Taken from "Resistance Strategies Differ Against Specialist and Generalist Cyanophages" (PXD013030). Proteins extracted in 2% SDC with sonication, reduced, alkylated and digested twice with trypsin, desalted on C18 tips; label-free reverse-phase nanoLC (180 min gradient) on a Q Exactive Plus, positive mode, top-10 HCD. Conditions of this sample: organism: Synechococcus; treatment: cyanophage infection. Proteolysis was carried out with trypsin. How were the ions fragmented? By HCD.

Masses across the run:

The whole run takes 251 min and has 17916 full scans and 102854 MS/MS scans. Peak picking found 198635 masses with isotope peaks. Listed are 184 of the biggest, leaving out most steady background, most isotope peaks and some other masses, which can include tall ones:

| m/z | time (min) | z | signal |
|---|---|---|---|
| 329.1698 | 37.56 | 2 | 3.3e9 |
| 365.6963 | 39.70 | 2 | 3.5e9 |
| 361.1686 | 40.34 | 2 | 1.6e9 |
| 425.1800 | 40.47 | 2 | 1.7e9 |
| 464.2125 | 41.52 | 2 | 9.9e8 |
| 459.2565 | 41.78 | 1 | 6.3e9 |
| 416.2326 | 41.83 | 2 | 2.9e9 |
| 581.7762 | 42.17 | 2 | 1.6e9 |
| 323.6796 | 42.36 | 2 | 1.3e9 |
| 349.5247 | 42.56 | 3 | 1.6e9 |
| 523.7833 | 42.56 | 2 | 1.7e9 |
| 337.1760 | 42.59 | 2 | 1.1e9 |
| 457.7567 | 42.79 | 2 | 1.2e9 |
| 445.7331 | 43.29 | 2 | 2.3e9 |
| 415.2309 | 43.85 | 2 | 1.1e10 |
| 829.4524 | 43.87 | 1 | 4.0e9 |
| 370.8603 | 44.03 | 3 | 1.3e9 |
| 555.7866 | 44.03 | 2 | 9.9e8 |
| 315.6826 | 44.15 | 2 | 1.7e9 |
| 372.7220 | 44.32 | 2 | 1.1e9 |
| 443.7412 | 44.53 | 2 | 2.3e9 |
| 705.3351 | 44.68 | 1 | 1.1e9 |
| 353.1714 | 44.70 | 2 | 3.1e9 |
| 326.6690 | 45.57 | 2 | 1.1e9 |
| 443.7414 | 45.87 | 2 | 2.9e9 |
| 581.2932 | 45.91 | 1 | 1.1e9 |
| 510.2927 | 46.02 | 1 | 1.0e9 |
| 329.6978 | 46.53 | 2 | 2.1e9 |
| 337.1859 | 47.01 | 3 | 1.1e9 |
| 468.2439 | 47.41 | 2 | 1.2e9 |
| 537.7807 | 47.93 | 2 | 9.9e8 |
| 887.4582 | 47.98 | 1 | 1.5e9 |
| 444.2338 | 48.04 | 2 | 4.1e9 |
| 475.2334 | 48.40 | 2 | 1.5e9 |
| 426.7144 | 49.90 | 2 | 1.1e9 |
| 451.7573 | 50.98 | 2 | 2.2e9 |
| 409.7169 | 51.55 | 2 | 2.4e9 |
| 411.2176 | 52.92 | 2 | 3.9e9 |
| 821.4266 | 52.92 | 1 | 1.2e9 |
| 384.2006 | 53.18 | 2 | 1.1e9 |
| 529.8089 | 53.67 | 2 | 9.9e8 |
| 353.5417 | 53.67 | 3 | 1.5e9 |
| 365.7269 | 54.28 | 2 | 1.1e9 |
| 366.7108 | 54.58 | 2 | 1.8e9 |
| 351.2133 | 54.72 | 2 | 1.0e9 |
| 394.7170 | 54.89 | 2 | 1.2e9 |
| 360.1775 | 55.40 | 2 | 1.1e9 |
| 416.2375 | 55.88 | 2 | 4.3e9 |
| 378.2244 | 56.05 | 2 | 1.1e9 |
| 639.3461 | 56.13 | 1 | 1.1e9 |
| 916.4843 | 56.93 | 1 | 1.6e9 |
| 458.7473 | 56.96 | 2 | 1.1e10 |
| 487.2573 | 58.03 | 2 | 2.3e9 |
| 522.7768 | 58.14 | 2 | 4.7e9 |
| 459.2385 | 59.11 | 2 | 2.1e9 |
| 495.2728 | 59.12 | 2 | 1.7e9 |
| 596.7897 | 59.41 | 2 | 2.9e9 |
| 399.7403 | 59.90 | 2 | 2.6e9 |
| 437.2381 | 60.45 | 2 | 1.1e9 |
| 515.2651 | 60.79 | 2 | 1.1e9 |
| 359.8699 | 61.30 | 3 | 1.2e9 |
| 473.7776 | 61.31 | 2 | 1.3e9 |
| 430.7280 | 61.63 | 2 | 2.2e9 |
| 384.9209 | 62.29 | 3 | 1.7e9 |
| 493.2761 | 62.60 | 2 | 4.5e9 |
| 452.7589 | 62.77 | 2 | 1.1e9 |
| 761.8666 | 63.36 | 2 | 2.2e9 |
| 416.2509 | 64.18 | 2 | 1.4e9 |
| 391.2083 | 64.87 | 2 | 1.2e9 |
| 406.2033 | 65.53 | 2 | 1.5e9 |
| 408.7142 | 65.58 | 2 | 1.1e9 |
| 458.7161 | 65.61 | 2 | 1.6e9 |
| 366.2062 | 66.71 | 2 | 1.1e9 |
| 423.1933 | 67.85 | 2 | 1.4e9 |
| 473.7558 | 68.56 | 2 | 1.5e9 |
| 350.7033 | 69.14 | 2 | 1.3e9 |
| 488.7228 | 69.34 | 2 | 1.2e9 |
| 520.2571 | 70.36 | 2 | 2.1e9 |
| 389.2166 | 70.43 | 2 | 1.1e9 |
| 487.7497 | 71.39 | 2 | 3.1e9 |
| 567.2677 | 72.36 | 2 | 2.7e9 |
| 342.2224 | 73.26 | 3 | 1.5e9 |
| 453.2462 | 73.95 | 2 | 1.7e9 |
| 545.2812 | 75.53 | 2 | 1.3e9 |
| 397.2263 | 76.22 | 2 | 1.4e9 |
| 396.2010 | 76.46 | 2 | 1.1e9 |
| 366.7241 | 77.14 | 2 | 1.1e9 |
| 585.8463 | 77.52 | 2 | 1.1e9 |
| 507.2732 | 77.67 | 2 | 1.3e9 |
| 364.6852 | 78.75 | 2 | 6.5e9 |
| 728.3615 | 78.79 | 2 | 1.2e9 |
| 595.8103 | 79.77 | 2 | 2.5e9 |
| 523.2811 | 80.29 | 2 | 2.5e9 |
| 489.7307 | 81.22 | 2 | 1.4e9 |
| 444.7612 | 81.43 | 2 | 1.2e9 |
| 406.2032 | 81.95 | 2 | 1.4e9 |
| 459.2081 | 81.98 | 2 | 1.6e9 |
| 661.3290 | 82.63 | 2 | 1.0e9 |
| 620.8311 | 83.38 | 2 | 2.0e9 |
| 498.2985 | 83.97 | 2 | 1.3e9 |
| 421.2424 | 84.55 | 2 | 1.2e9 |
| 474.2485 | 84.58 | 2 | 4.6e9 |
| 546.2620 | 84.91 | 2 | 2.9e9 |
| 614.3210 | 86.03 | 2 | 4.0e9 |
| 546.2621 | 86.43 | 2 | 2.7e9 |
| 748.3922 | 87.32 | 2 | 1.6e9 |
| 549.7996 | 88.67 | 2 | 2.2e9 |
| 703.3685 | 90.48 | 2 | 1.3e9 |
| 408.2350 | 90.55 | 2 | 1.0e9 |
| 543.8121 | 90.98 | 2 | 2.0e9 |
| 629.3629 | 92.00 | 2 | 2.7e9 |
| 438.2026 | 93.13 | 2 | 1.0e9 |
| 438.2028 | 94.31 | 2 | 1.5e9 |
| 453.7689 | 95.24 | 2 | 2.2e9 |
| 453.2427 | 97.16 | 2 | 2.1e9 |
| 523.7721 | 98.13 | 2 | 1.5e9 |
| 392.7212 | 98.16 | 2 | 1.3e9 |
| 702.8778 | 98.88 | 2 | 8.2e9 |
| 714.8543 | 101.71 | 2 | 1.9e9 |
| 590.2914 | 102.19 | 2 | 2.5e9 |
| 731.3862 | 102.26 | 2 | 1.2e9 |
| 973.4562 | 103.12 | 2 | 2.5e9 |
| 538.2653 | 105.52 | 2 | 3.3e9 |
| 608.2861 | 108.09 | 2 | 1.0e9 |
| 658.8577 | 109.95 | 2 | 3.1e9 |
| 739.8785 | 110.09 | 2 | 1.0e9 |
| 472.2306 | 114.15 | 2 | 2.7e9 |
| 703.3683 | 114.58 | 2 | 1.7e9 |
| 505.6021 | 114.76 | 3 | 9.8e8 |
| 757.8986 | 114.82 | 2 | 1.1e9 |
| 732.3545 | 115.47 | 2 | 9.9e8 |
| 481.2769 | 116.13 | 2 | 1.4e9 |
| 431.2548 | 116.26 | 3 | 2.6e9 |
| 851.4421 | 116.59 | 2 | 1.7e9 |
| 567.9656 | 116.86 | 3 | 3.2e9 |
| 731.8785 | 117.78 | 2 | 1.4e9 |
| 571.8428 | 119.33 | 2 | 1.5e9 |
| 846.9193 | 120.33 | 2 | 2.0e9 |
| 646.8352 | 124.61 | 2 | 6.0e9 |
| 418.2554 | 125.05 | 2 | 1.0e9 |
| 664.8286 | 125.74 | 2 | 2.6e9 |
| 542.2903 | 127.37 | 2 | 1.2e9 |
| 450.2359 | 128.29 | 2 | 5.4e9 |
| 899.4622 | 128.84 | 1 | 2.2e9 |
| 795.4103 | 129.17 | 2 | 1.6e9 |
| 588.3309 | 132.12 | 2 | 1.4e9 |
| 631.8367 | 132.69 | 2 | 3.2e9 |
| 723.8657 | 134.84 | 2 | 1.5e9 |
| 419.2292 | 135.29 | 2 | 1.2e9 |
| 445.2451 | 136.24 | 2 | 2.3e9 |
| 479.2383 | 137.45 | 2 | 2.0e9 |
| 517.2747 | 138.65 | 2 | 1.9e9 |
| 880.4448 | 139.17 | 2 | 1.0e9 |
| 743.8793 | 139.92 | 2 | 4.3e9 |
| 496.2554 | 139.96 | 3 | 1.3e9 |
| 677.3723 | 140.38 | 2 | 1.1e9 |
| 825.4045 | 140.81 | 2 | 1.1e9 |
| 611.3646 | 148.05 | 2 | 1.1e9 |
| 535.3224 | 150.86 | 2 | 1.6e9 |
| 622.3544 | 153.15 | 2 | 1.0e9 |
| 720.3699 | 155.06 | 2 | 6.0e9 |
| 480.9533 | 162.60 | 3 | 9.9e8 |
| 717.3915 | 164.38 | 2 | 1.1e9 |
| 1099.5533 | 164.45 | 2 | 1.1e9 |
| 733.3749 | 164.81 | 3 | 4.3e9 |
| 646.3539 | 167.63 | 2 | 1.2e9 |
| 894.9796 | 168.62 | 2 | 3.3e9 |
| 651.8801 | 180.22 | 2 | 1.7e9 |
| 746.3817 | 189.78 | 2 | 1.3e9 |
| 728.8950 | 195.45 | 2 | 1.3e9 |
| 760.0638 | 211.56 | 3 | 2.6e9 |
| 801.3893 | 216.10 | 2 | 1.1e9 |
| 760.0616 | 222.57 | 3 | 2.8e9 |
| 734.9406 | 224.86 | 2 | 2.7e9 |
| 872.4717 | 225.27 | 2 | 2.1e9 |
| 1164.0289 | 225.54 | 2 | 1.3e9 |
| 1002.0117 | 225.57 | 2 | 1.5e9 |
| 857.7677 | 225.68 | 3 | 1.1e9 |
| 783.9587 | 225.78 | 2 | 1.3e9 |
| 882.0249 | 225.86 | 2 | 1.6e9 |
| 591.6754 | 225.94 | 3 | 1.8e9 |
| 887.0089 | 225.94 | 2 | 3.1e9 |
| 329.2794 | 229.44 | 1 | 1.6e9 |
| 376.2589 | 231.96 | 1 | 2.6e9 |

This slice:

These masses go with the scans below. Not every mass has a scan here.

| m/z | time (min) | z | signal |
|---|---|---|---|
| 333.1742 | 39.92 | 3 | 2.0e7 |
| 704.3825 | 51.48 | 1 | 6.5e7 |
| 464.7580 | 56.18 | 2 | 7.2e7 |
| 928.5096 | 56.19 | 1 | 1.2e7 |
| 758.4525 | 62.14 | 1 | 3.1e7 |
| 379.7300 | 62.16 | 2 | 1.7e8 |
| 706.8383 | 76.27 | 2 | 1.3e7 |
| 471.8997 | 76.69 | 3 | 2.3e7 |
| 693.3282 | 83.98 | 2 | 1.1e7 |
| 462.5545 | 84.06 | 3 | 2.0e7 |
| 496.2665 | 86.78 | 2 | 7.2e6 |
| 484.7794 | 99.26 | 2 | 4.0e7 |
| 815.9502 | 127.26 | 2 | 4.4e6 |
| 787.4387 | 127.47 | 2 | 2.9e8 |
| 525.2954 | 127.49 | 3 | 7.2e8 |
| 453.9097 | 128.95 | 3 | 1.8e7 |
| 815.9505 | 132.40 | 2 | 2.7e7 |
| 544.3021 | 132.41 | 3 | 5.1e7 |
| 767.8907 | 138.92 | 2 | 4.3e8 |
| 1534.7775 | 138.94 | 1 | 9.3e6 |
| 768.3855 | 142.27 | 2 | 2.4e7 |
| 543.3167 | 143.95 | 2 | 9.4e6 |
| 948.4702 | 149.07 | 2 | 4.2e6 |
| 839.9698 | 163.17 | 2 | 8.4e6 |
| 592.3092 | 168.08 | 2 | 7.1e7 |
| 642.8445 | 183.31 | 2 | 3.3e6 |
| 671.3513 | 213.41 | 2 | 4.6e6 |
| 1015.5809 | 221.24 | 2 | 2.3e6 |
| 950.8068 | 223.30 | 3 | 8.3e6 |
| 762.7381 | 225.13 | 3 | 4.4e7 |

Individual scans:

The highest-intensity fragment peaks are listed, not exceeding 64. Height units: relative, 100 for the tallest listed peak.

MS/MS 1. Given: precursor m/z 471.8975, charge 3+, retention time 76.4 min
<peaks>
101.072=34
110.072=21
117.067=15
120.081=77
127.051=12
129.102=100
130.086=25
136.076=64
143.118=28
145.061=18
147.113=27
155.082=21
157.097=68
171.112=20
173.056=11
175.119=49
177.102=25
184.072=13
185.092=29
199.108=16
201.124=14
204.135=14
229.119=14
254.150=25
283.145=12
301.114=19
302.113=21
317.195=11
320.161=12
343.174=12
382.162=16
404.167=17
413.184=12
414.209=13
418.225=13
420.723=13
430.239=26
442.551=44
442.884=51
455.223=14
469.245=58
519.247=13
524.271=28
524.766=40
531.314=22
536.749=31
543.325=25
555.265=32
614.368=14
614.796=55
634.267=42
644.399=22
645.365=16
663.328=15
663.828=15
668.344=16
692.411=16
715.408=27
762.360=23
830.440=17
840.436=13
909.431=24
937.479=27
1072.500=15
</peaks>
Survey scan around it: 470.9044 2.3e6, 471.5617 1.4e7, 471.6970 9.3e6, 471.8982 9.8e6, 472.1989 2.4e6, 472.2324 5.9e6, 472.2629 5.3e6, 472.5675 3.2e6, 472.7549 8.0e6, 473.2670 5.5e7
Labelled peaks: [(147.113, "y1 +K"), (519.247, "y4 +EQD"), (634.267, "y5 +D"), (762.360, "y6 +K"), (909.431, "y7 +F"), (455.223, "y7 2+"), (1072.500, "y8 +Y"), (536.749, "y8 2+"), (614.796, "y10 2+ +GV"), (663.328, "y11 2+ +P"), (442.551, "y11 3+"), (185.092, "b2 +SP"), (129.102, "y1-H2O"), (130.086, "y1-NH3"), (157.097, "a2"), (254.150, "PGV internal"), (320.161, "GVY internal"), (101.072, "imm Q"), (120.081, "imm F"), (136.076, "imm Y"), (442.884, "y11 3+ 13C"), (663.828, "y11 2+ 13C")]
Top candidate: SPGVYFKDEQDK isolated at M+1, firm

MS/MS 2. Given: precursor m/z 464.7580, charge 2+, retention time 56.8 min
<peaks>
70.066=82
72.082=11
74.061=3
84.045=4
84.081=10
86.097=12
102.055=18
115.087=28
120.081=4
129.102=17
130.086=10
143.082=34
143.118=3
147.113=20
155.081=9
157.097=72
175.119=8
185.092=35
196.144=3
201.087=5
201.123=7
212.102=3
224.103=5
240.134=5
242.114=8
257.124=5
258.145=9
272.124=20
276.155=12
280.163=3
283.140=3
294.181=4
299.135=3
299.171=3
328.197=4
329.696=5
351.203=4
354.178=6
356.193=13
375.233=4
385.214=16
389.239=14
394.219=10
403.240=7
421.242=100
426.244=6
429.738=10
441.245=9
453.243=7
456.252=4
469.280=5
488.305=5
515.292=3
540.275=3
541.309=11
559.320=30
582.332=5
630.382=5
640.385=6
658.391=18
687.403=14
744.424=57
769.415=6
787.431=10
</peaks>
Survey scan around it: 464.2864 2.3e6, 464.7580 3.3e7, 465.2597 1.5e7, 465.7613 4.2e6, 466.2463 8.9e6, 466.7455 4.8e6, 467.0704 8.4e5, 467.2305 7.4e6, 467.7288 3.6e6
Labelled peaks: [(147.113, "y1 +K"), (276.155, "y2 +E"), (389.239, "y3 +I"), (488.305, "y4 +V"), (630.382, "y6 +AA"), (687.403, "y7 +G"), (744.424, "y8 +G"), (421.242, "y9 2+ +P"), (185.092, "b2 +SP"), (242.114, "b3 +G"), (299.135, "b4 +G"), (540.275, "b7 +AAV"), (129.102, "y1-H2O"), (130.086, "y1-NH3"), (258.145, "y2-H2O"), (224.103, "b3-H2O"), (157.097, "a2"), (115.087, "AA-CO internal"), (143.082, "AA internal"), (155.081, "PG internal"), (212.102, "PGG internal"), (257.124, "GGAA internal"), (283.140, "PGGA internal"), (299.171, "GAAV internal"), (354.178, "PGGAA internal"), (453.243, "PGGAAV internal"), (70.066, "imm P"), (72.082, "imm V"), (84.045, "imm E-H2O"), (84.081, "imm K-NH3"), (86.097, "imm L/I"), (102.055, "imm E")]
Top candidate: SPGGAAVIEK, firm

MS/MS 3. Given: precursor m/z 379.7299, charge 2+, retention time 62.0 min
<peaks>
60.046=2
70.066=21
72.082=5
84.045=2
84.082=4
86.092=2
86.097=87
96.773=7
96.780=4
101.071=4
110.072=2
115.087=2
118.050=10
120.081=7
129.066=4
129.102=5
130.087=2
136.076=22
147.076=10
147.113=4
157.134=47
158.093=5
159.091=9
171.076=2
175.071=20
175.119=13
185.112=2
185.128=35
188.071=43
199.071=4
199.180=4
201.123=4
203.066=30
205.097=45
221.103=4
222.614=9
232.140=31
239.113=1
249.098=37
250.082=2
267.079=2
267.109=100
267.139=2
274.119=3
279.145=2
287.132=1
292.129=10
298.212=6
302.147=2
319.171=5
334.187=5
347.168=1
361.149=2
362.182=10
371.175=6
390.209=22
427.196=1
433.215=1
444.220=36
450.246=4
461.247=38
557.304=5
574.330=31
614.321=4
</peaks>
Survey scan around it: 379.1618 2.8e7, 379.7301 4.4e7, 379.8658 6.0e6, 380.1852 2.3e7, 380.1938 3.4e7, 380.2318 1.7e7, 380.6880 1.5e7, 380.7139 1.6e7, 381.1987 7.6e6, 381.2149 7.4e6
Labelled peaks: [(175.119, "y1 +R"), (232.140, "y2 +G"), (319.171, "y3 +S"), (390.209, "y4 +A"), (461.247, "y5 +A"), (574.330, "y6 +L"), (185.128, "b2 +AL"), (298.212, "b3 +L"), (158.093, "y1-NH3"), (302.147, "y3-NH3"), (444.220, "y5-NH3"), (222.614, "y5-NH3 2+"), (557.304, "y6-NH3"), (157.134, "a2"), (60.046, "imm S"), (86.097, "imm L/I")]
Top candidate: ALLAASGR, good

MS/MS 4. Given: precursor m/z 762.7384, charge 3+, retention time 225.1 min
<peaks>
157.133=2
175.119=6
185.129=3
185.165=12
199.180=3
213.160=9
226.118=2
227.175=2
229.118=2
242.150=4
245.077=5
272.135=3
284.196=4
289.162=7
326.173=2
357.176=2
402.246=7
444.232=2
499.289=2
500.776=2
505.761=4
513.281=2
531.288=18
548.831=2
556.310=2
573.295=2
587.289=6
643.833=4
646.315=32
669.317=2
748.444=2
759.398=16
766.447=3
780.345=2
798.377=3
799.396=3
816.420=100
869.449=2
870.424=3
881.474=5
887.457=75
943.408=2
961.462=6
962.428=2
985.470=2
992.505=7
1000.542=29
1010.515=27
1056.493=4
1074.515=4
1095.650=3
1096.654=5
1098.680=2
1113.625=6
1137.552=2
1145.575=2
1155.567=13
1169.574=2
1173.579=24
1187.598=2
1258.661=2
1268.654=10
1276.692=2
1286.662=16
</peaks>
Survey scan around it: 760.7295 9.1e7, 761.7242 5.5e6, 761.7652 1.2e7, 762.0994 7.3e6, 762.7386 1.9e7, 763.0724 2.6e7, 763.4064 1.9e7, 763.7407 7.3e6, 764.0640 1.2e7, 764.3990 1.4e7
Labelled peaks: [(175.119, "y1 +R"), (289.162, "y2 +N"), (402.246, "y3 +I"), (531.288, "y4 +E"), (646.315, "y5 +D"), (759.398, "y6 +L"), (816.420, "y7 +G"), (887.457, "y8 +A"), (444.232, "y8 2+"), (1000.542, "y9 +I"), (500.776, "y9 2+"), (1113.625, "y10 +L"), (1276.692, "y11 +Y"), (213.160, "b2 +LV"), (284.196, "b3 +A"), (499.289, "b6 +GGT"), (556.310, "b7 +G"), (766.447, "b9 +PL"), (881.474, "b10 +D"), (1010.515, "b11 +E"), (1173.579, "b12 +Y"), (1286.662, "b13 +L"), (272.135, "y2-NH3"), (513.281, "y4-H2O"), (799.396, "y7-NH3"), (869.449, "y8-H2O"), (870.424, "y8-NH3"), (992.505, "b11-H2O"), (1155.567, "b12-H2O"), (1268.654, "b13-H2O"), (185.165, "a2"), (1145.575, "a12"), (1258.661, "a13"), (157.133, "IA-CO internal"), (185.129, "IA internal"), (199.180, "LI-CO internal"), (227.175, "LI internal"), (229.118, "LD internal"), (242.150, "IAG internal"), (245.077, "DE internal"), (326.173, "PLD internal"), (357.176, "EIN internal")]
Top candidate: LVAGGTGPLDEYLIAGLDEINR, fair / LVAGGTGPLDEYLIAGIDEINR, speculative

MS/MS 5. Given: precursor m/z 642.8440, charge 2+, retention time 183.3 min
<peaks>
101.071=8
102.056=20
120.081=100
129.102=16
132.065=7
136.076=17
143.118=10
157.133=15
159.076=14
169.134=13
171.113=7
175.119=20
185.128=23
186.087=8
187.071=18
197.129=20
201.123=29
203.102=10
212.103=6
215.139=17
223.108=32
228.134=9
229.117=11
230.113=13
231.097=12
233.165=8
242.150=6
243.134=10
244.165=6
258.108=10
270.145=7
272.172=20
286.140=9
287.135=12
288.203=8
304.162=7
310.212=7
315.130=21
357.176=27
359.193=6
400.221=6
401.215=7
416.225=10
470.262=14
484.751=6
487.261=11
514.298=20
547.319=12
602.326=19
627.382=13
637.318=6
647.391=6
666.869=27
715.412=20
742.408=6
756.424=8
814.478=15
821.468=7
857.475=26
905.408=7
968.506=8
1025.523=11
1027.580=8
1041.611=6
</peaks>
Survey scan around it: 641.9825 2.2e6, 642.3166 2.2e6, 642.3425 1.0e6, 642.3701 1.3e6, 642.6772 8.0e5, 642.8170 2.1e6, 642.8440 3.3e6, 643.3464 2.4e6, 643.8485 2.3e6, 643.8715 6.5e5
Labelled peaks: [(175.119, "y1 +R"), (272.172, "y2 +P"), (401.215, "y3 +E"), (514.298, "y4 +L"), (627.382, "y5 +L"), (756.424, "y6 +E"), (857.475, "y7 +T"), (1027.580, "y9 +GI"), (187.071, "b2 +[Acetyl]-GS"), (258.108, "b3 +A"), (315.130, "b4 +G"), (159.076, "a2"), (230.113, "a3"), (287.135, "a4"), (242.150, "AGI internal"), (102.056, "imm E")]
Top candidate: [Acetyl]-GSAGITELLEPR, good

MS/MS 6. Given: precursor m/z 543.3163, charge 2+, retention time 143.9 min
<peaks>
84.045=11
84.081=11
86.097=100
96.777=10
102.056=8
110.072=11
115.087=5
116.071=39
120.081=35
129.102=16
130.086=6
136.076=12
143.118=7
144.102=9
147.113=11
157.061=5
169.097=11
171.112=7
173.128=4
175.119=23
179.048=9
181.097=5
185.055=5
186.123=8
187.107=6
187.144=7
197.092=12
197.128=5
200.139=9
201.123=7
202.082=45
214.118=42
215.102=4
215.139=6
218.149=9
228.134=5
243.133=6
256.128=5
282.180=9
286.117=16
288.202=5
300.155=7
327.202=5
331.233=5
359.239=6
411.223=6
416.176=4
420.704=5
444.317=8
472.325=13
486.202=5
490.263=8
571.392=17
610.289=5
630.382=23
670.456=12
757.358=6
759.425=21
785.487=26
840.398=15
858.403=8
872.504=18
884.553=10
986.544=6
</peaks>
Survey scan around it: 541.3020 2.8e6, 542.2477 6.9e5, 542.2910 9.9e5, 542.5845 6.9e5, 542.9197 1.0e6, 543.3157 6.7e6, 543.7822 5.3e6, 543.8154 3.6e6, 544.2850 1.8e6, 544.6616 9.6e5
Labelled peaks: [(147.113, "y1 +K"), (218.149, "y2 +A"), (331.233, "y3 +L"), (444.317, "y4 +L"), (630.382, "y6 +AD"), (759.425, "y7 +E"), (872.504, "y8 +L"), (986.544, "y9 +N"), (214.118, "b2 +VN"), (327.202, "b3 +L"), (129.102, "y1-H2O"), (130.086, "y1-NH3"), (200.139, "y2-H2O"), (201.123, "y2-NH3"), (197.092, "b2-NH3"), (186.123, "a2"), (300.155, "ADL internal"), (84.045, "imm E-H2O"), (84.081, "imm K-NH3"), (86.097, "imm L/I"), (102.056, "imm E")]
Top candidate: VNLEADLLAK, tentative / VNLEADLIAK, tentative

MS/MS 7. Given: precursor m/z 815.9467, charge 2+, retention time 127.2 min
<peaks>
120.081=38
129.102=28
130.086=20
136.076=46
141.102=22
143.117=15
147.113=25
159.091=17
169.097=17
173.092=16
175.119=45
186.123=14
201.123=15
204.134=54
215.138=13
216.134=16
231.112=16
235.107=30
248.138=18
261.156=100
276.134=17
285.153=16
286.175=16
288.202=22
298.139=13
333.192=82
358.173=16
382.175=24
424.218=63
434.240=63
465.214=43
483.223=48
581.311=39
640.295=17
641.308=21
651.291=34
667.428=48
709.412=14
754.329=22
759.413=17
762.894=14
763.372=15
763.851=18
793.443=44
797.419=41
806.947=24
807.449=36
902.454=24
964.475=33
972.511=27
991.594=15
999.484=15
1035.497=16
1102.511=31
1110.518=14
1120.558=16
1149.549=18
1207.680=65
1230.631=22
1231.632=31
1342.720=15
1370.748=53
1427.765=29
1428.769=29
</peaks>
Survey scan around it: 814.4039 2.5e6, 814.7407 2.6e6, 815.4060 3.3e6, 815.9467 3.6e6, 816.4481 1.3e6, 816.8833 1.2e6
Labelled peaks: no ion series assigned
Top candidate: unknown

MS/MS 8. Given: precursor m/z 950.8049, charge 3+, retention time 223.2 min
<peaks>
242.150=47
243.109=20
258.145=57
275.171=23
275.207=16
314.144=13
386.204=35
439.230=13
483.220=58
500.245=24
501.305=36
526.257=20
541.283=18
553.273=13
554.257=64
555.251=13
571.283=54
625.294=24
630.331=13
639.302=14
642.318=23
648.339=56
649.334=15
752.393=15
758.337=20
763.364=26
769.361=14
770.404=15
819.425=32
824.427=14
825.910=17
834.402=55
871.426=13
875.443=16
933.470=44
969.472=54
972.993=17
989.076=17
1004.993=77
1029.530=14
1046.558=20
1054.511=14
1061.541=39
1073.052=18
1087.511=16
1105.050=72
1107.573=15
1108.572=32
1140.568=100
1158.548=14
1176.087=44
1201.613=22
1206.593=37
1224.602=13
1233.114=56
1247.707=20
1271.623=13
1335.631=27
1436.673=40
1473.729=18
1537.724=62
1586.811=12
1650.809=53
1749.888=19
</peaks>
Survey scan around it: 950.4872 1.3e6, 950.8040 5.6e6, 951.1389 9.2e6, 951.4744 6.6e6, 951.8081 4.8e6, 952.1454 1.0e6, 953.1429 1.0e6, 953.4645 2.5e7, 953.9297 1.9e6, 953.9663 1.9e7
Labelled peaks: [(275.207, "y2 +KK"), (501.305, "y4 +PE"), (648.339, "y5 +M[Oxidation]"), (763.364, "y6 +D"), (834.402, "y7 +A"), (933.470, "y8 +V"), (1046.558, "y9 +I"), (1206.593, "y10 +C[Carbamidomethyl]"), (1335.631, "y11 +E"), (1436.673, "y12 +T"), (1537.724, "y13 +T"), (769.361, "y13 2+"), (1650.809, "y14 +L"), (825.910, "y14 2+"), (1749.888, "y15 +V"), (875.443, "y15 2+"), (969.472, "y17 2+ +GM"), (1004.993, "y18 2+ +A"), (1061.541, "y19 2+ +I"), (1105.050, "y20 2+ +S"), (1140.568, "y21 2+ +A"), (1176.087, "y22 2+ +A"), (1233.114, "y23 2+ +N"), (258.145, "b3 +SGL"), (386.204, "b4 +Q"), (500.245, "b5 +N"), (571.283, "b6 +A"), (642.318, "b7 +A"), (242.150, "y4-H2O 2+"), (630.331, "y5-H2O"), (770.404, "y7-CH4SO"), (1029.530, "y9-NH3"), (1271.623, "y11-CH4SO"), (1473.729, "y13-CH4SO"), (1586.811, "y14-CH4SO"), (972.993, "y18-CH4SO 2+"), (1073.052, "y20-CH4SO 2+"), (1108.572, "y21-CH4SO 2+"), (1224.602, "y23-NH3 2+"), (483.220, "b5-NH3"), (553.273, "b6-H2O"), (554.257, "b6-NH3"), (625.294, "b7-NH3"), (824.427, "b9-H2O"), (243.109, "QN internal"), (314.144, "QNA internal")]
Top candidate: SGLQNAASIAGMVLTTEC[Carbamidomethyl]IVADM[Oxidation]PEKK, firm

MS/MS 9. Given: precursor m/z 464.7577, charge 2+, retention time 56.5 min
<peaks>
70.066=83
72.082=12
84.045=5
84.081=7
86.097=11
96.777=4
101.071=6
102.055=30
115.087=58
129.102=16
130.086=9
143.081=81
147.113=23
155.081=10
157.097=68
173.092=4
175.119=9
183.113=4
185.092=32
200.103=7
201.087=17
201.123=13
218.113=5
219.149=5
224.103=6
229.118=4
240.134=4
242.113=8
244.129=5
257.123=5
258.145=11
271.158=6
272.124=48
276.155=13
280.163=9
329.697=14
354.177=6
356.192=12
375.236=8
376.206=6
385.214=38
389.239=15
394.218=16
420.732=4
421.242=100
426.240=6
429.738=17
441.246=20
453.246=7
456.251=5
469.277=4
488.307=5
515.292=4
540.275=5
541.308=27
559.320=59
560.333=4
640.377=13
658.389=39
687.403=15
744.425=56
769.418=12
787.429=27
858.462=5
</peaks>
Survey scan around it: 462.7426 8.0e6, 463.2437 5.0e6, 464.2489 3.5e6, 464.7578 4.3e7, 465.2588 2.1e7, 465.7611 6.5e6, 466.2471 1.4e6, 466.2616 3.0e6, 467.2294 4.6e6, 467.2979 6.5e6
Same precursor as scan 2 and at about the same time. Shared peaks include that scan's b7, y1, y2, y3, y4, y7, y8 and y9 2+.
Labelled peaks: [(147.113, "y1 +K"), (276.155, "y2 +E"), (389.239, "y3 +I"), (488.307, "y4 +V"), (687.403, "y7 +GAA"), (744.425, "y8 +G"), (421.242, "y9 2+ +P"), (185.092, "b2 +SP"), (242.113, "b3 +G"), (540.275, "b7"), (129.102, "y1-H2O"), (130.086, "y1-NH3"), (258.145, "y2-H2O"), (224.103, "b3-H2O"), (157.097, "a2"), (115.087, "AA-CO internal"), (143.081, "AA internal"), (155.081, "PG internal"), (200.103, "GAA internal"), (257.123, "GGAA internal"), (354.177, "PGGAA internal"), (453.246, "PGGAAV internal"), (70.066, "imm P"), (72.082, "imm V"), (84.045, "imm E-H2O"), (84.081, "imm K-NH3"), (86.097, "imm L/I"), (102.055, "imm E")]
Top candidate: SPGGAAVIEK, firm

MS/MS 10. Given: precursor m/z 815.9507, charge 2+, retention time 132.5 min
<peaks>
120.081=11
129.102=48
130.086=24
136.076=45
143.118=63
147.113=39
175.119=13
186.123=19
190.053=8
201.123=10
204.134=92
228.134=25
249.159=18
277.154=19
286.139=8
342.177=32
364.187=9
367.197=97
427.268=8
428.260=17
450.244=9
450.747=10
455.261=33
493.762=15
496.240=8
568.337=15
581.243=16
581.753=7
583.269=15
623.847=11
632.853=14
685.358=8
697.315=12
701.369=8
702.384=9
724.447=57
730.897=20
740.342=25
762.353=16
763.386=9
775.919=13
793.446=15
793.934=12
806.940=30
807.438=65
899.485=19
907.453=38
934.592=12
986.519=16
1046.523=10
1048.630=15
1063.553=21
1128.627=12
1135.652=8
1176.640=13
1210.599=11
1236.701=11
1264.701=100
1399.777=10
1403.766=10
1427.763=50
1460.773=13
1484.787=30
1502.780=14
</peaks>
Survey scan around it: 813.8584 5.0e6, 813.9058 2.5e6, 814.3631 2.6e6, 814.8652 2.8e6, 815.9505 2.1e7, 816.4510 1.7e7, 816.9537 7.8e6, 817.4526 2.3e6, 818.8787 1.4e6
Labelled peaks: [(147.113, "y1 +K"), (204.134, "y2 +G"), (367.197, "y3 +Y"), (496.240, "y4 +E"), (583.269, "y5 +S"), (697.315, "y6 +N"), (907.453, "y8 +PL"), (1063.553, "y9 +R"), (1176.640, "y10 +L"), (1403.766, "y12 +NL"), (702.384, "y12 2+"), (1460.773, "y13 +G"), (730.897, "y13 2+"), (228.134, "b2 +[Carbamidomethyl]-LG"), (342.177, "b3 +N"), (455.261, "b4 +L"), (724.447, "b6 +LR"), (934.592, "b8 +PL"), (1048.630, "b9 +N"), (1135.652, "b10 +S"), (1264.701, "b11 +E"), (632.853, "b11 2+"), (1427.763, "b12 +Y"), (1484.787, "b13 +G"), (129.102, "y1-H2O"), (130.086, "y1-NH3"), (186.123, "y2-H2O"), (1046.523, "y9-NH3"), (623.847, "b11-H2O 2+"), (143.118, "a1"), (427.268, "a4"), (1236.701, "a11"), (1399.777, "a12"), (806.940, "precursor-H2O 2+"), (807.438, "precursor-NH3 2+"), (136.076, "imm Y")]
Top candidate: [Carbamidomethyl]-LGNLLRPLNSEYGK, good

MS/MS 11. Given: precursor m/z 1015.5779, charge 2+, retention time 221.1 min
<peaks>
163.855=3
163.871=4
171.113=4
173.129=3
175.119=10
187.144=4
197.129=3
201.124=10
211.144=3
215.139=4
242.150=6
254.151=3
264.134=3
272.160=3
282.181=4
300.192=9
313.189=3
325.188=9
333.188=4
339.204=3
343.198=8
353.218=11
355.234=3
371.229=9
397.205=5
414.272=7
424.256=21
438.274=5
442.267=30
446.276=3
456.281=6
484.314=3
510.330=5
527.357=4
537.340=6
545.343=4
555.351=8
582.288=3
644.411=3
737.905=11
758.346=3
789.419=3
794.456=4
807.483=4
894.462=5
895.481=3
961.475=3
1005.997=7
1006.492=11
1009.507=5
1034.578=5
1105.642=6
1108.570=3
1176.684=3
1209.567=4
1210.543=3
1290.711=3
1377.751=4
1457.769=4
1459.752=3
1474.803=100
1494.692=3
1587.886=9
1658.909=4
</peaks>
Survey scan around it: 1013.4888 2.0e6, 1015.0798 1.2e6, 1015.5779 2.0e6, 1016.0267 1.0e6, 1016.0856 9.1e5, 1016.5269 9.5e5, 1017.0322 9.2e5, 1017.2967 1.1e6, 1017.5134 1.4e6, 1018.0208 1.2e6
Labelled peaks: [(175.119, "y1 +R"), (333.188, "y3 +SA"), (446.276, "y4 +L"), (545.343, "y5 +V"), (644.411, "y6 +V"), (807.483, "y7 +Y"), (1105.642, "y10 +ANL"), (1176.684, "y11 +A"), (1290.711, "y12 +N"), (1377.751, "y13 +S"), (1474.803, "y14 +P"), (737.905, "y14 2+"), (1587.886, "y15 +L"), (794.456, "y15 2+"), (1658.909, "y16 +A"), (201.124, "b2 +SL"), (300.192, "b3 +V"), (371.229, "b4 +A"), (442.267, "b5 +A"), (555.351, "b6 +L"), (1457.769, "y14-NH3"), (282.181, "b3-H2O"), (353.218, "b4-H2O"), (424.256, "b5-H2O"), (537.340, "b6-H2O"), (173.129, "a2"), (414.272, "a5"), (527.357, "a6"), (171.113, "VA internal"), (211.144, "LP internal"), (242.150, "VAA internal"), (254.151, "LSA-H2O internal"), (272.160, "LSA internal"), (355.234, "LVAA internal")]
Top candidate: SLVAALPSNAANLYVVLSAR isolated at M+1, firm

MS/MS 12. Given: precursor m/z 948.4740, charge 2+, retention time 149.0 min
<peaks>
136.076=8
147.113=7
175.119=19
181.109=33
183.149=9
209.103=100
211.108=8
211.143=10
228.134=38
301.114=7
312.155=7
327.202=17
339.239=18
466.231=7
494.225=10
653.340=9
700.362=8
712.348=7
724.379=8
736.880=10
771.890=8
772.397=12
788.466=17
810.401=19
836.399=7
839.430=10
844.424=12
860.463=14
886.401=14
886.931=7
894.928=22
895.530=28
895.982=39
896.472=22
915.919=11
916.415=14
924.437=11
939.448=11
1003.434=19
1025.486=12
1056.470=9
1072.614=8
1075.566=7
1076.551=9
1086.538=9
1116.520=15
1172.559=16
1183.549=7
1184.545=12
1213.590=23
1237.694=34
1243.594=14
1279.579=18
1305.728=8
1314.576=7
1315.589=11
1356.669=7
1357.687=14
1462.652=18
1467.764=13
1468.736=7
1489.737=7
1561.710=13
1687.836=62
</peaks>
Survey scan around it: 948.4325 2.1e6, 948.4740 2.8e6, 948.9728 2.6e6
Labelled peaks: [(147.113, "y1 +K"), (810.401, "y7"), (924.437, "y8 +N"), (1025.486, "y9 +T"), (1172.559, "y10 +F"), (1243.594, "y11 +A"), (1356.669, "y12 +L"), (1687.836, "y15 +PSF"), (844.424, "y15 2+"), (209.103, "b2 +HA"), (653.340, "b6"), (724.379, "b7 +A"), (1086.538, "b10 +FTN"), (494.225, "y4-NH3"), (181.109, "a2"), (136.076, "imm Y")]
Top candidate: HAPSFLAFTNPTTNSYK, good

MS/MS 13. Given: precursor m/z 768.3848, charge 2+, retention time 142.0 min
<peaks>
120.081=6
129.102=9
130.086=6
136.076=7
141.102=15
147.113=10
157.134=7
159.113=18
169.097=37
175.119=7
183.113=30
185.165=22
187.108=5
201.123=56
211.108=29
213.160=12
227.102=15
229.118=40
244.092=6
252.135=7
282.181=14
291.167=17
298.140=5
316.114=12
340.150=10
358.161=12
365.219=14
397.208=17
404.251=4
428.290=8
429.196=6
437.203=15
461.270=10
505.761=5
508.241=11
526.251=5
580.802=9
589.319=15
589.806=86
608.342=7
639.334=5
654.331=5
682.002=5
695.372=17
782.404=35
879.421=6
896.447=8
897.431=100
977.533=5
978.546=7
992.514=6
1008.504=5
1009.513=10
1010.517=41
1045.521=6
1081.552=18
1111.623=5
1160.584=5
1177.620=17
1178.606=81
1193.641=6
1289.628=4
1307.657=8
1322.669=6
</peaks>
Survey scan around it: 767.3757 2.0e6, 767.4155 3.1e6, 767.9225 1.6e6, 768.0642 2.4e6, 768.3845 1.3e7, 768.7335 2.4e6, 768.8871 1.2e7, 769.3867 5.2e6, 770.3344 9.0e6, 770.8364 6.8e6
Labelled peaks: [(147.113, "y1 +K"), (291.167, "y3 +GS"), (404.251, "y4 +L"), (461.270, "y5 +G"), (608.342, "y6 +F"), (695.372, "y7 +S"), (782.404, "y8 +S"), (897.431, "y9 +N[Deamidated]"), (1010.517, "y10 +L"), (505.761, "y10 2+"), (1081.552, "y11 +A"), (1178.606, "y12 +P"), (589.806, "y12 2+"), (1307.657, "y13 +E"), (654.331, "y13 2+"), (229.118, "b2 +EV"), (358.161, "b3 +E"), (526.251, "b5 +PA"), (639.334, "b6 +L"), (129.102, "y1-H2O"), (130.086, "y1-NH3"), (879.421, "y9-H2O"), (992.514, "y10-H2O"), (1160.584, "y12-H2O"), (580.802, "y12-H2O 2+"), (1289.628, "y13-H2O"), (211.108, "b2-H2O"), (340.150, "b3-H2O"), (437.203, "b4-H2O"), (508.241, "b5-H2O"), (201.123, "a2"), (141.102, "PA-CO internal"), (169.097, "PA internal"), (227.102, "EP internal"), (282.181, "PAL internal"), (298.140, "EPA internal"), (397.208, "VEPA internal"), (120.081, "imm F")]
Top candidate: EVEPALN[Deamidated]SSFGLGSK, firm

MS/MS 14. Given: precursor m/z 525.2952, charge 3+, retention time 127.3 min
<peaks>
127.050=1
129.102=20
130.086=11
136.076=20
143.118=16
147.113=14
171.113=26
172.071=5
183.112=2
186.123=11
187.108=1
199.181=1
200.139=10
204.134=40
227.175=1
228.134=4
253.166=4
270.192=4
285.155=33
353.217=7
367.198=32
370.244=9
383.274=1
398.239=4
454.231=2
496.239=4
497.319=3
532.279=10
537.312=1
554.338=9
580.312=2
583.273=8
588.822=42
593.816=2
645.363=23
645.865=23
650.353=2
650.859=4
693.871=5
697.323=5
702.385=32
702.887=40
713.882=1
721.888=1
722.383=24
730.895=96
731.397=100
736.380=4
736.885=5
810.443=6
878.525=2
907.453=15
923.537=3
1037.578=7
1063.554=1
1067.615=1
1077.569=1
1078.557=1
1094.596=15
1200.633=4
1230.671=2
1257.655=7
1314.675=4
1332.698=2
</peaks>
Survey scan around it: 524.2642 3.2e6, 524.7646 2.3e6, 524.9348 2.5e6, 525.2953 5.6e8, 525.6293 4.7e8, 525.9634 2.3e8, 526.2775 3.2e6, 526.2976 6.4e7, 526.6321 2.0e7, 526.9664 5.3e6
Relative to scan 10, this peptide measures about 57.02 Da lighter. Shared peaks include scan 10's y2, y3, y4, y5, y8, y9, y12 2+ and y13 2+. Shifted by that mass: scan 10's b2 to 171.113, b3 to 285.155, b4 to 398.239.
Labelled peaks: [(147.113, "y1 +K"), (204.134, "y2 +G"), (367.198, "y3 +Y"), (496.239, "y4 +E"), (583.273, "y5 +S"), (907.453, "y8 +PLN"), (454.231, "y8 2+"), (1063.554, "y9 +R"), (532.279, "y9 2+"), (588.822, "y10 2+ +L"), (645.363, "y11 2+ +L"), (702.385, "y12 2+ +N"), (730.895, "y13 2+ +G"), (171.113, "b2 +LG"), (285.155, "b3 +N"), (398.239, "b4 +L"), (129.102, "y1-H2O"), (130.086, "y1-NH3"), (186.123, "y2-H2O"), (187.108, "y2-NH3"), (580.312, "y10-NH3 2+"), (693.871, "y12-NH3 2+"), (721.888, "y13-H2O 2+"), (722.383, "y13-NH3 2+"), (143.118, "a2"), (370.244, "a4"), (172.071, "GN internal"), (199.181, "LL-CO internal"), (200.139, "NL-CO internal"), (227.175, "LL internal"), (228.134, "NL internal"), (270.192, "LR internal"), (383.274, "LLR internal"), (497.319, "NLLR internal"), (136.076, "imm Y"), (645.865, "y11 2+ 13C"), (702.887, "y12 2+ 13C"), (731.397, "y13 2+ 13C")]
Top candidate: LGNLLRPLNSEYGK, firm

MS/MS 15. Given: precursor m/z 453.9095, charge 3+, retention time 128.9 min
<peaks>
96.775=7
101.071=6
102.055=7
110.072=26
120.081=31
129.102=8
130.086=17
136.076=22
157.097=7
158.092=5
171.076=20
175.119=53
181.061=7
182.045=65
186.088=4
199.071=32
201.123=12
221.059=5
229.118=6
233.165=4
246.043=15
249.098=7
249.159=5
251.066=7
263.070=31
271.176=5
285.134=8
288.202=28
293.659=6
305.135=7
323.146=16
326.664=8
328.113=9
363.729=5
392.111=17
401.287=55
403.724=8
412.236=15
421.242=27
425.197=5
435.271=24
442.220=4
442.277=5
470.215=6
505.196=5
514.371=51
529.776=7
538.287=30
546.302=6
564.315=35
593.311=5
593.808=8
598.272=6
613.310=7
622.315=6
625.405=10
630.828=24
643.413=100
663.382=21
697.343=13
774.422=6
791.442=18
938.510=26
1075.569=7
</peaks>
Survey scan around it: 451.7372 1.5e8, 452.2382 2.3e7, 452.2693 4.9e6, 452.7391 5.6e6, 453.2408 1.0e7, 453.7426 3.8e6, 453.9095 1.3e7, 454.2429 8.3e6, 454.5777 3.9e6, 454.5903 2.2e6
Labelled peaks: no ion series assigned
Top candidate: not identified

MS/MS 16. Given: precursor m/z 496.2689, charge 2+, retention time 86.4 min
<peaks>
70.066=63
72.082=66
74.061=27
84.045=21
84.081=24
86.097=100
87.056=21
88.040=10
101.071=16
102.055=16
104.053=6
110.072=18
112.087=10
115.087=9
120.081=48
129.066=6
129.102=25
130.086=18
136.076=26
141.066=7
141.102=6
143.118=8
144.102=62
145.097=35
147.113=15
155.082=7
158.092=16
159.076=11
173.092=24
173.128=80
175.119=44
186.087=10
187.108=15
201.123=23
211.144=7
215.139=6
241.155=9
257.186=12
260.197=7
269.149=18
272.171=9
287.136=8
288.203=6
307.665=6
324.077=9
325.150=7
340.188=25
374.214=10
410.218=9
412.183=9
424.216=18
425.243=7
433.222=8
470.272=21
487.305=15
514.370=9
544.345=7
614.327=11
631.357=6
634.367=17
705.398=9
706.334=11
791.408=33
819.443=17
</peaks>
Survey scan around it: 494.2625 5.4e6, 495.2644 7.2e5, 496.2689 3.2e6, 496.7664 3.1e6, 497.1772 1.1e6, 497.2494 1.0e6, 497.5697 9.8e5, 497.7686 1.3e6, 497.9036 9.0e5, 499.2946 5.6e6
Labelled peaks: [(175.119, "y1 +R"), (374.214, "y3 +AQ"), (487.305, "y4 +L"), (634.367, "y5 +F"), (705.398, "y6 +A"), (819.443, "y7 +N"), (173.092, "b2 +TA"), (287.136, "b3 +N"), (158.092, "y1-NH3"), (470.272, "y4-NH3"), (155.082, "b2-H2O"), (74.061, "a1"), (145.097, "a2"), (84.045, "imm Q-NH3"), (86.097, "imm L/I"), (87.056, "imm N"), (101.071, "imm Q"), (112.087, "imm R-NH3"), (120.081, "imm F")]
Top candidate: TANAFLAQR, firm

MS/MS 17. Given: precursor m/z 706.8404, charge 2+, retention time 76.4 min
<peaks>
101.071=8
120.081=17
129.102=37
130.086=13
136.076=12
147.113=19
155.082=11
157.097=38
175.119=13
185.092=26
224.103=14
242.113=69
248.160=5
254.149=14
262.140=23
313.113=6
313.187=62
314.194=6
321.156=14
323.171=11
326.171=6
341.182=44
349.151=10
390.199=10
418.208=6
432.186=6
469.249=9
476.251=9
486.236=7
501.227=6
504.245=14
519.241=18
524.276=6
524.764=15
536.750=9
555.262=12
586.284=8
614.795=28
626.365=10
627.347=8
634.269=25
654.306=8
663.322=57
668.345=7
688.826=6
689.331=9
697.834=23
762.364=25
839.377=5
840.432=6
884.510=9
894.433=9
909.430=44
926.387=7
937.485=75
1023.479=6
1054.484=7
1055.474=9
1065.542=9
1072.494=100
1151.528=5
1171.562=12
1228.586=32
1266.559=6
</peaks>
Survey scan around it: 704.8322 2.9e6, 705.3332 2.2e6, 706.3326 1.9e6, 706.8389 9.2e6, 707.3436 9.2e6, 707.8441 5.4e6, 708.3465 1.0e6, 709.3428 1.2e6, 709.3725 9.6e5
Labelled peaks: [(147.113, "y1 +K"), (262.140, "y2 +D"), (390.199, "y3 +Q"), (519.241, "y4 +E"), (634.269, "y5 +D"), (762.364, "y6 +K"), (909.430, "y7 +F"), (1072.494, "y8 +Y"), (536.750, "y8 2+"), (1171.562, "y9 +V"), (586.284, "y9 2+"), (1228.586, "y10 +G"), (614.795, "y10 2+"), (663.322, "y11 2+ +P"), (185.092, "b2 +SP"), (242.113, "b3 +G"), (341.182, "b4 +V"), (504.245, "b5 +Y"), (894.433, "b8 +FKD"), (1023.479, "b9 +E"), (1151.528, "b10 +Q"), (1266.559, "b11 +D"), (129.102, "y1-H2O"), (130.086, "y1-NH3"), (501.227, "y4-H2O"), (1054.484, "y8-H2O"), (1055.474, "y8-NH3"), (224.103, "b3-H2O"), (323.171, "b4-H2O"), (486.236, "b5-H2O"), (157.097, "a2"), (313.187, "a4"), (476.251, "a5"), (697.834, "precursor-H2O 2+"), (155.082, "PG internal"), (254.149, "PGV internal"), (101.071, "imm Q"), (120.081, "imm F"), (136.076, "imm Y")]
Top candidate: SPGVYFKDEQDK, firm

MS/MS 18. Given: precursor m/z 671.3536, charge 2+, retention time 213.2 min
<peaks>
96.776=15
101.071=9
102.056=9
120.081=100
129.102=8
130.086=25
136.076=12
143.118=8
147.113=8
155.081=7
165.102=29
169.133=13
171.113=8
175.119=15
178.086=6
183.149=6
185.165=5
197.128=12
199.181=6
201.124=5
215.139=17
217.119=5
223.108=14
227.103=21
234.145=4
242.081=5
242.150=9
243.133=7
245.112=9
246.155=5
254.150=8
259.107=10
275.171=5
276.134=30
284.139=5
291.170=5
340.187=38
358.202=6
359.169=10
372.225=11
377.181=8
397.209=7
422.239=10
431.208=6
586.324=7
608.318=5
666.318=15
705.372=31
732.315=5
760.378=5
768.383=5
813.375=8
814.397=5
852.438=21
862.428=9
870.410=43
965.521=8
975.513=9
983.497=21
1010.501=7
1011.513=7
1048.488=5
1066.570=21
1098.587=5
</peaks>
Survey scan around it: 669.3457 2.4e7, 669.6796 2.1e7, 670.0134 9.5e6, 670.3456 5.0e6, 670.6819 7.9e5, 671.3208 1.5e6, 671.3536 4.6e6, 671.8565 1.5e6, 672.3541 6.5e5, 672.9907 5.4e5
Labelled peaks: [(147.113, "y1 +K"), (275.171, "y2 +Q"), (422.239, "y3 +F"), (608.318, "y4 +W"), (705.372, "y5 +P"), (852.438, "y6 +F"), (965.521, "y7 +I"), (1066.570, "y8 +T"), (276.134, "b2 +FQ"), (377.181, "b3 +T"), (129.102, "y1-H2O"), (130.086, "y1-NH3"), (259.107, "b2-NH3"), (359.169, "b3-H2O"), (431.208, "FPW internal"), (101.071, "imm Q"), (120.081, "imm F")]
Top candidate: FQTIFPWFQK, firm

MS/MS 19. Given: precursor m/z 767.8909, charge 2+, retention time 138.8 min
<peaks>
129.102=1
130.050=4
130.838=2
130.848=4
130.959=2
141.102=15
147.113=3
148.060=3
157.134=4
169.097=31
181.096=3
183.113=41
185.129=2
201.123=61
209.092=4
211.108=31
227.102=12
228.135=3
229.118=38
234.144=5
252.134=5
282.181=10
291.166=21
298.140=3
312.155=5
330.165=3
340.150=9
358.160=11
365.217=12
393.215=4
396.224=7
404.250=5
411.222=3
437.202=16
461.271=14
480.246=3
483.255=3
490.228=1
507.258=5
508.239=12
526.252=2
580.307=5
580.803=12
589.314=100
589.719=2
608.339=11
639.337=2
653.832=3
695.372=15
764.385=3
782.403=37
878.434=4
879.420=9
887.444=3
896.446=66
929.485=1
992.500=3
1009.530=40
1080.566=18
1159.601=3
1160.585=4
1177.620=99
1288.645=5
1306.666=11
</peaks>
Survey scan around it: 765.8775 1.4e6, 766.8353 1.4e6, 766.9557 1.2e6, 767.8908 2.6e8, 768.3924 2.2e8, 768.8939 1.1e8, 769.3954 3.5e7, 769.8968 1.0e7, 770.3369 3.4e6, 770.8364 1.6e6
Against scan 13, this peptide measures about 0.99 Da lighter. Recurring here: that scan's b6, y1, y3, y4, y5, y6, y7 and y8. Moved by the same mass, divided by the ion's charge: scan 13's y9 to 896.446, y10 to 1009.530, y11 to 1080.566, y12 to 1177.620, y12 2+ to 589.314.
Labelled peaks: [(147.113, "y1 +K"), (234.144, "y2 +S"), (291.166, "y3 +G"), (404.250, "y4 +L"), (461.271, "y5 +G"), (608.339, "y6 +F"), (695.372, "y7 +S"), (782.403, "y8 +S"), (896.446, "y9 +N"), (1009.530, "y10 +L"), (1080.566, "y11 +A"), (1177.620, "y12 +P"), (589.314, "y12 2+"), (1306.666, "y13 +E"), (653.832, "y13 2+"), (229.118, "b2 +EV"), (358.160, "b3 +E"), (526.252, "b5 +PA"), (639.337, "b6 +L"), (129.102, "y1-H2O"), (878.434, "y9-H2O"), (879.420, "y9-NH3"), (992.500, "y10-NH3"), (1159.601, "y12-H2O"), (1160.585, "y12-NH3"), (580.307, "y12-H2O 2+"), (580.803, "y12-NH3 2+"), (1288.645, "y13-H2O"), (211.108, "b2-H2O"), (340.150, "b3-H2O"), (437.202, "b4-H2O"), (508.239, "b5-H2O"), (201.123, "a2"), (330.165, "a3"), (141.102, "PA-CO internal"), (157.134, "AL-CO internal"), (169.097, "PA internal"), (185.129, "AL internal"), (209.092, "EP-H2O internal"), (227.102, "EP internal"), (228.135, "LN internal"), (282.181, "PAL internal"), (298.140, "EPA internal"), (396.224, "PALN internal"), (411.222, "EPAL internal"), (483.255, "PALNS internal")]
Top candidate: EVEPALNSSFGLGSK, firm

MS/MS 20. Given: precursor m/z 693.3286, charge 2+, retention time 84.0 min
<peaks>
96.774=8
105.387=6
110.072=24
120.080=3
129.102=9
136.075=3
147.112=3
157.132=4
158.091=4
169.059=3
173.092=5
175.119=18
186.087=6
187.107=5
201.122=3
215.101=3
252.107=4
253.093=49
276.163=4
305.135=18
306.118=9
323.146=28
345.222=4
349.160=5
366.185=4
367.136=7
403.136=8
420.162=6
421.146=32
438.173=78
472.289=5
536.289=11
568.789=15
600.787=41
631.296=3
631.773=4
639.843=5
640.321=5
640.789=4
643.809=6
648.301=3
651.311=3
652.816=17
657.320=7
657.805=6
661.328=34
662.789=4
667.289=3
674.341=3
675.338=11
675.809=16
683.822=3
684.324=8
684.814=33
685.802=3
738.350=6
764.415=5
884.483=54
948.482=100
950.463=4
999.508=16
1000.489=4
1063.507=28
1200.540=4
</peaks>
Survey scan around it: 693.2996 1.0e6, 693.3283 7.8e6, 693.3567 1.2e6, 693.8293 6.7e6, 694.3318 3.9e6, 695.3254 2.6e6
Labelled peaks: [(175.119, "y1 +R"), (276.163, "y2 +T"), (536.289, "y4 +M[Oxidation]L"), (651.311, "y5 +D"), (738.350, "y6 +S"), (948.482, "y8 +PI"), (1063.507, "y9 +D"), (600.787, "y10 2+ +H"), (657.805, "y11 2+ +N"), (186.087, "b2 +AN"), (323.146, "b3 +H"), (438.173, "b4 +D"), (472.289, "y4-CH4SO"), (884.483, "y8-CH4SO"), (999.508, "y9-CH4SO"), (568.789, "y10-CH4SO 2+"), (169.059, "b2-NH3"), (305.135, "b3-H2O"), (306.118, "b3-NH3"), (420.162, "b4-H2O"), (421.146, "b4-NH3"), (158.091, "a2"), (661.328, "precursor-CH4SO 2+"), (684.324, "precursor-H2O 2+"), (684.814, "precursor-NH3 2+"), (201.122, "IS internal"), (252.107, "NH internal"), (253.093, "HD internal"), (367.136, "NHD internal"), (110.072, "imm H")]
Top candidate: ANHDPISDM[Oxidation]LTR, firm

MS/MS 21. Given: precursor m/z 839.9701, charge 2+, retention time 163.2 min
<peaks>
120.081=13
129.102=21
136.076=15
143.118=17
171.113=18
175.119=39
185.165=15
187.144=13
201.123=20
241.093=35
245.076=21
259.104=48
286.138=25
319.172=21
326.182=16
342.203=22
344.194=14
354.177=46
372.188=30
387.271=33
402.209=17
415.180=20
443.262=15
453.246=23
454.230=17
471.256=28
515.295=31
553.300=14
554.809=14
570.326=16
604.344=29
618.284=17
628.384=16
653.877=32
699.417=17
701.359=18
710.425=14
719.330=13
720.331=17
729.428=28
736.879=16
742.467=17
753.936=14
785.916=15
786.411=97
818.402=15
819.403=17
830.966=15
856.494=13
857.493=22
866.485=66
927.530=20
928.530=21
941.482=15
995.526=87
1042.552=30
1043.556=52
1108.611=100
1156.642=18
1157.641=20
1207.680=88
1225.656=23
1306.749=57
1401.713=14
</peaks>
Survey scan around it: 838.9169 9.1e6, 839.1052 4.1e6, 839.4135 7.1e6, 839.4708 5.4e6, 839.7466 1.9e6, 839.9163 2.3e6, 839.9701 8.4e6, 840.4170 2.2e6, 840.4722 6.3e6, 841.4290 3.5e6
Labelled peaks: [(175.119, "y1 +R"), (387.271, "y3 +VI"), (729.428, "y6 +NLD"), (866.485, "y7 +H"), (995.526, "y8 +E"), (1108.611, "y9 +I"), (554.809, "y9 2+"), (1207.680, "y10 +V"), (604.344, "y10 2+"), (1306.749, "y11 +V"), (653.877, "y11 2+"), (710.425, "y12 2+ +L"), (753.936, "y13 2+ +S"), (259.104, "b3 +GNS"), (372.188, "b4 +L"), (471.256, "b5 +V"), (570.326, "b6 +V"), (241.093, "b3-H2O"), (354.177, "b4-H2O"), (453.246, "b5-H2O"), (454.230, "b5-NH3"), (553.300, "b6-NH3"), (344.194, "a4"), (443.262, "a5"), (201.123, "SL internal"), (342.203, "VIE internal")]
Top candidate: GNSLVVIEHNLDVIR isolated at M+1, fair

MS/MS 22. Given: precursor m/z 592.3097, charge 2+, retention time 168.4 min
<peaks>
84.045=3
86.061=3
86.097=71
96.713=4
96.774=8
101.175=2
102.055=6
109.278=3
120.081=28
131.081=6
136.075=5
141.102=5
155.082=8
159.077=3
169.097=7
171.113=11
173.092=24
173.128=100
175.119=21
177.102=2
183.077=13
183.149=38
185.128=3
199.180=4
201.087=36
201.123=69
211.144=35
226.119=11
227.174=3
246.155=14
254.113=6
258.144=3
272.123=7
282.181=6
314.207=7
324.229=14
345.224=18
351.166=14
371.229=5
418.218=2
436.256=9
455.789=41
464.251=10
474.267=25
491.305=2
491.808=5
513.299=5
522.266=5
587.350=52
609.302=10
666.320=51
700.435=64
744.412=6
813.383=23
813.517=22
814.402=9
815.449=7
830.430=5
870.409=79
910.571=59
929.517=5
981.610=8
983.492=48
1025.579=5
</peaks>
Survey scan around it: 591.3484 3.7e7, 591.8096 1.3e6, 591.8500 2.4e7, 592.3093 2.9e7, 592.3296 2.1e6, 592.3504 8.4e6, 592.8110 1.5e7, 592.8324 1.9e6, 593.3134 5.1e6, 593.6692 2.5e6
Labelled peaks: [(175.119, "y1 +R"), (246.155, "y2 +A"), (522.266, "y4 +FE"), (609.302, "y5 +S"), (666.320, "y6 +G"), (813.383, "y7 +F"), (870.409, "y8 +G"), (983.492, "y9 +L"), (201.123, "b2 +TV"), (314.207, "b3 +L"), (371.229, "b4 +G"), (173.128, "a2"), (171.113, "LG internal"), (173.092, "EA-CO internal"), (183.077, "EA-H2O internal"), (201.087, "EA internal"), (84.045, "imm E-H2O"), (86.097, "imm L/I"), (102.055, "imm E"), (120.081, "imm F")]
Top candidate: TVLGFGSFEAR, fair / TLVGFGSFEAR, speculative

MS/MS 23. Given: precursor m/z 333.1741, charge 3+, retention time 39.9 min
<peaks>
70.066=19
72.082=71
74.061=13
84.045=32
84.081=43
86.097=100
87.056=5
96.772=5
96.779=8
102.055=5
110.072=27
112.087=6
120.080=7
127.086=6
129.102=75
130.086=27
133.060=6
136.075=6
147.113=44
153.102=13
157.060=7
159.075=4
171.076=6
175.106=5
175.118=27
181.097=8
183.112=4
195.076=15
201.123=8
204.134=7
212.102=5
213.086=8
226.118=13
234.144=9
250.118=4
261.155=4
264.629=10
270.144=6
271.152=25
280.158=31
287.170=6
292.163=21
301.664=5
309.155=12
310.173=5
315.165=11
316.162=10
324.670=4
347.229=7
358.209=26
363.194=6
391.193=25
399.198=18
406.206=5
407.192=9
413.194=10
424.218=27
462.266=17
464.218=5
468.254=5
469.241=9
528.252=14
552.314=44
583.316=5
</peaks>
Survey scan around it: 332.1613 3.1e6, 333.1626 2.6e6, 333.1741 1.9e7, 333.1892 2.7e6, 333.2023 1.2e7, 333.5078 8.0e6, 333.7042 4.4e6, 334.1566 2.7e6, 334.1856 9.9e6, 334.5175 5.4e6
Labelled peaks: [(147.113, "y1 +K"), (74.061, "y1 2+"), (234.144, "y2 +S"), (528.252, "y4 +M[Oxidation]F"), (264.629, "y4 2+"), (309.155, "b5 2+"), (129.102, "y1-H2O"), (130.086, "y1-NH3"), (84.081, "imm K-NH3"), (86.097, "imm L/I"), (120.080, "imm F")]
Top candidate: [Acetyl]-AKDIM[Oxidation]FSK, fair

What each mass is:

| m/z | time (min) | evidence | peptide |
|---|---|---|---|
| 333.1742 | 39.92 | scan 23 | [Acetyl]-AKDIM[Oxidation]FSK (uncertain) |
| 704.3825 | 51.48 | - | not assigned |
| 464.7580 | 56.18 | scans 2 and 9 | SPGGAAVIEK |
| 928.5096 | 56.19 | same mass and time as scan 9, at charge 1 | SPGGAAVIEK |
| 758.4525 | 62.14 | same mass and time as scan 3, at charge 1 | ALLAASGR |
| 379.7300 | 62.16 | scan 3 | ALLAASGR |
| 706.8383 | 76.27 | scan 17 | SPGVYFKDEQDK |
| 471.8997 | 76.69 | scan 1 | SPGVYFKDEQDK isolated at M+1 |
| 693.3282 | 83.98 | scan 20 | ANHDPISDM[Oxidation]LTR |
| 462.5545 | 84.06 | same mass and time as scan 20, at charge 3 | ANHDPISDM[Oxidation]LTR |
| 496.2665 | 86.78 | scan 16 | TANAFLAQR |
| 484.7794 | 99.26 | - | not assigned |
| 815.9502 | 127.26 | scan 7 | not assigned |
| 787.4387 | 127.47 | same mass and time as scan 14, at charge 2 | LGNLLRPLNSEYGK |
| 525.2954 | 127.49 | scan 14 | LGNLLRPLNSEYGK |
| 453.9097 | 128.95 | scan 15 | not assigned |
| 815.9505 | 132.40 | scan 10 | [Carbamidomethyl]-LGNLLRPLNSEYGK |
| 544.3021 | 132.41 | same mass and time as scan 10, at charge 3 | [Carbamidomethyl]-LGNLLRPLNSEYGK |
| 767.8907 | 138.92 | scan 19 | EVEPALNSSFGLGSK |
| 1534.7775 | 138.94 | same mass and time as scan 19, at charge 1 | EVEPALNSSFGLGSK |
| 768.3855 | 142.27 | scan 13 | EVEPALN[Deamidated]SSFGLGSK |
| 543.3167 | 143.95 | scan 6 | VNLEADLLAK (I or L uncertain) |
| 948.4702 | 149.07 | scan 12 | HAPSFLAFTNPTTNSYK |
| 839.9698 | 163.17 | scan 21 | GNSLVVIEHNLDVIR isolated at M+1 (uncertain) |
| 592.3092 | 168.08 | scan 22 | TVLGFGSFEAR (uncertain) |
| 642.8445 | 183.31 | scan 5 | [Acetyl]-GSAGITELLEPR |
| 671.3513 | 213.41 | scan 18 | FQTIFPWFQK |
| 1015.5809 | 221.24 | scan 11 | SLVAALPSNAANLYVVLSAR isolated at M+1 |
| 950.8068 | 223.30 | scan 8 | SGLQNAASIAGMVLTTEC[Carbamidomethyl]IVADM[Oxidation]PEKK |
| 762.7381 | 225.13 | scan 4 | LVAGGTGPLDEYLIAGLDEINR (I or L uncertain) |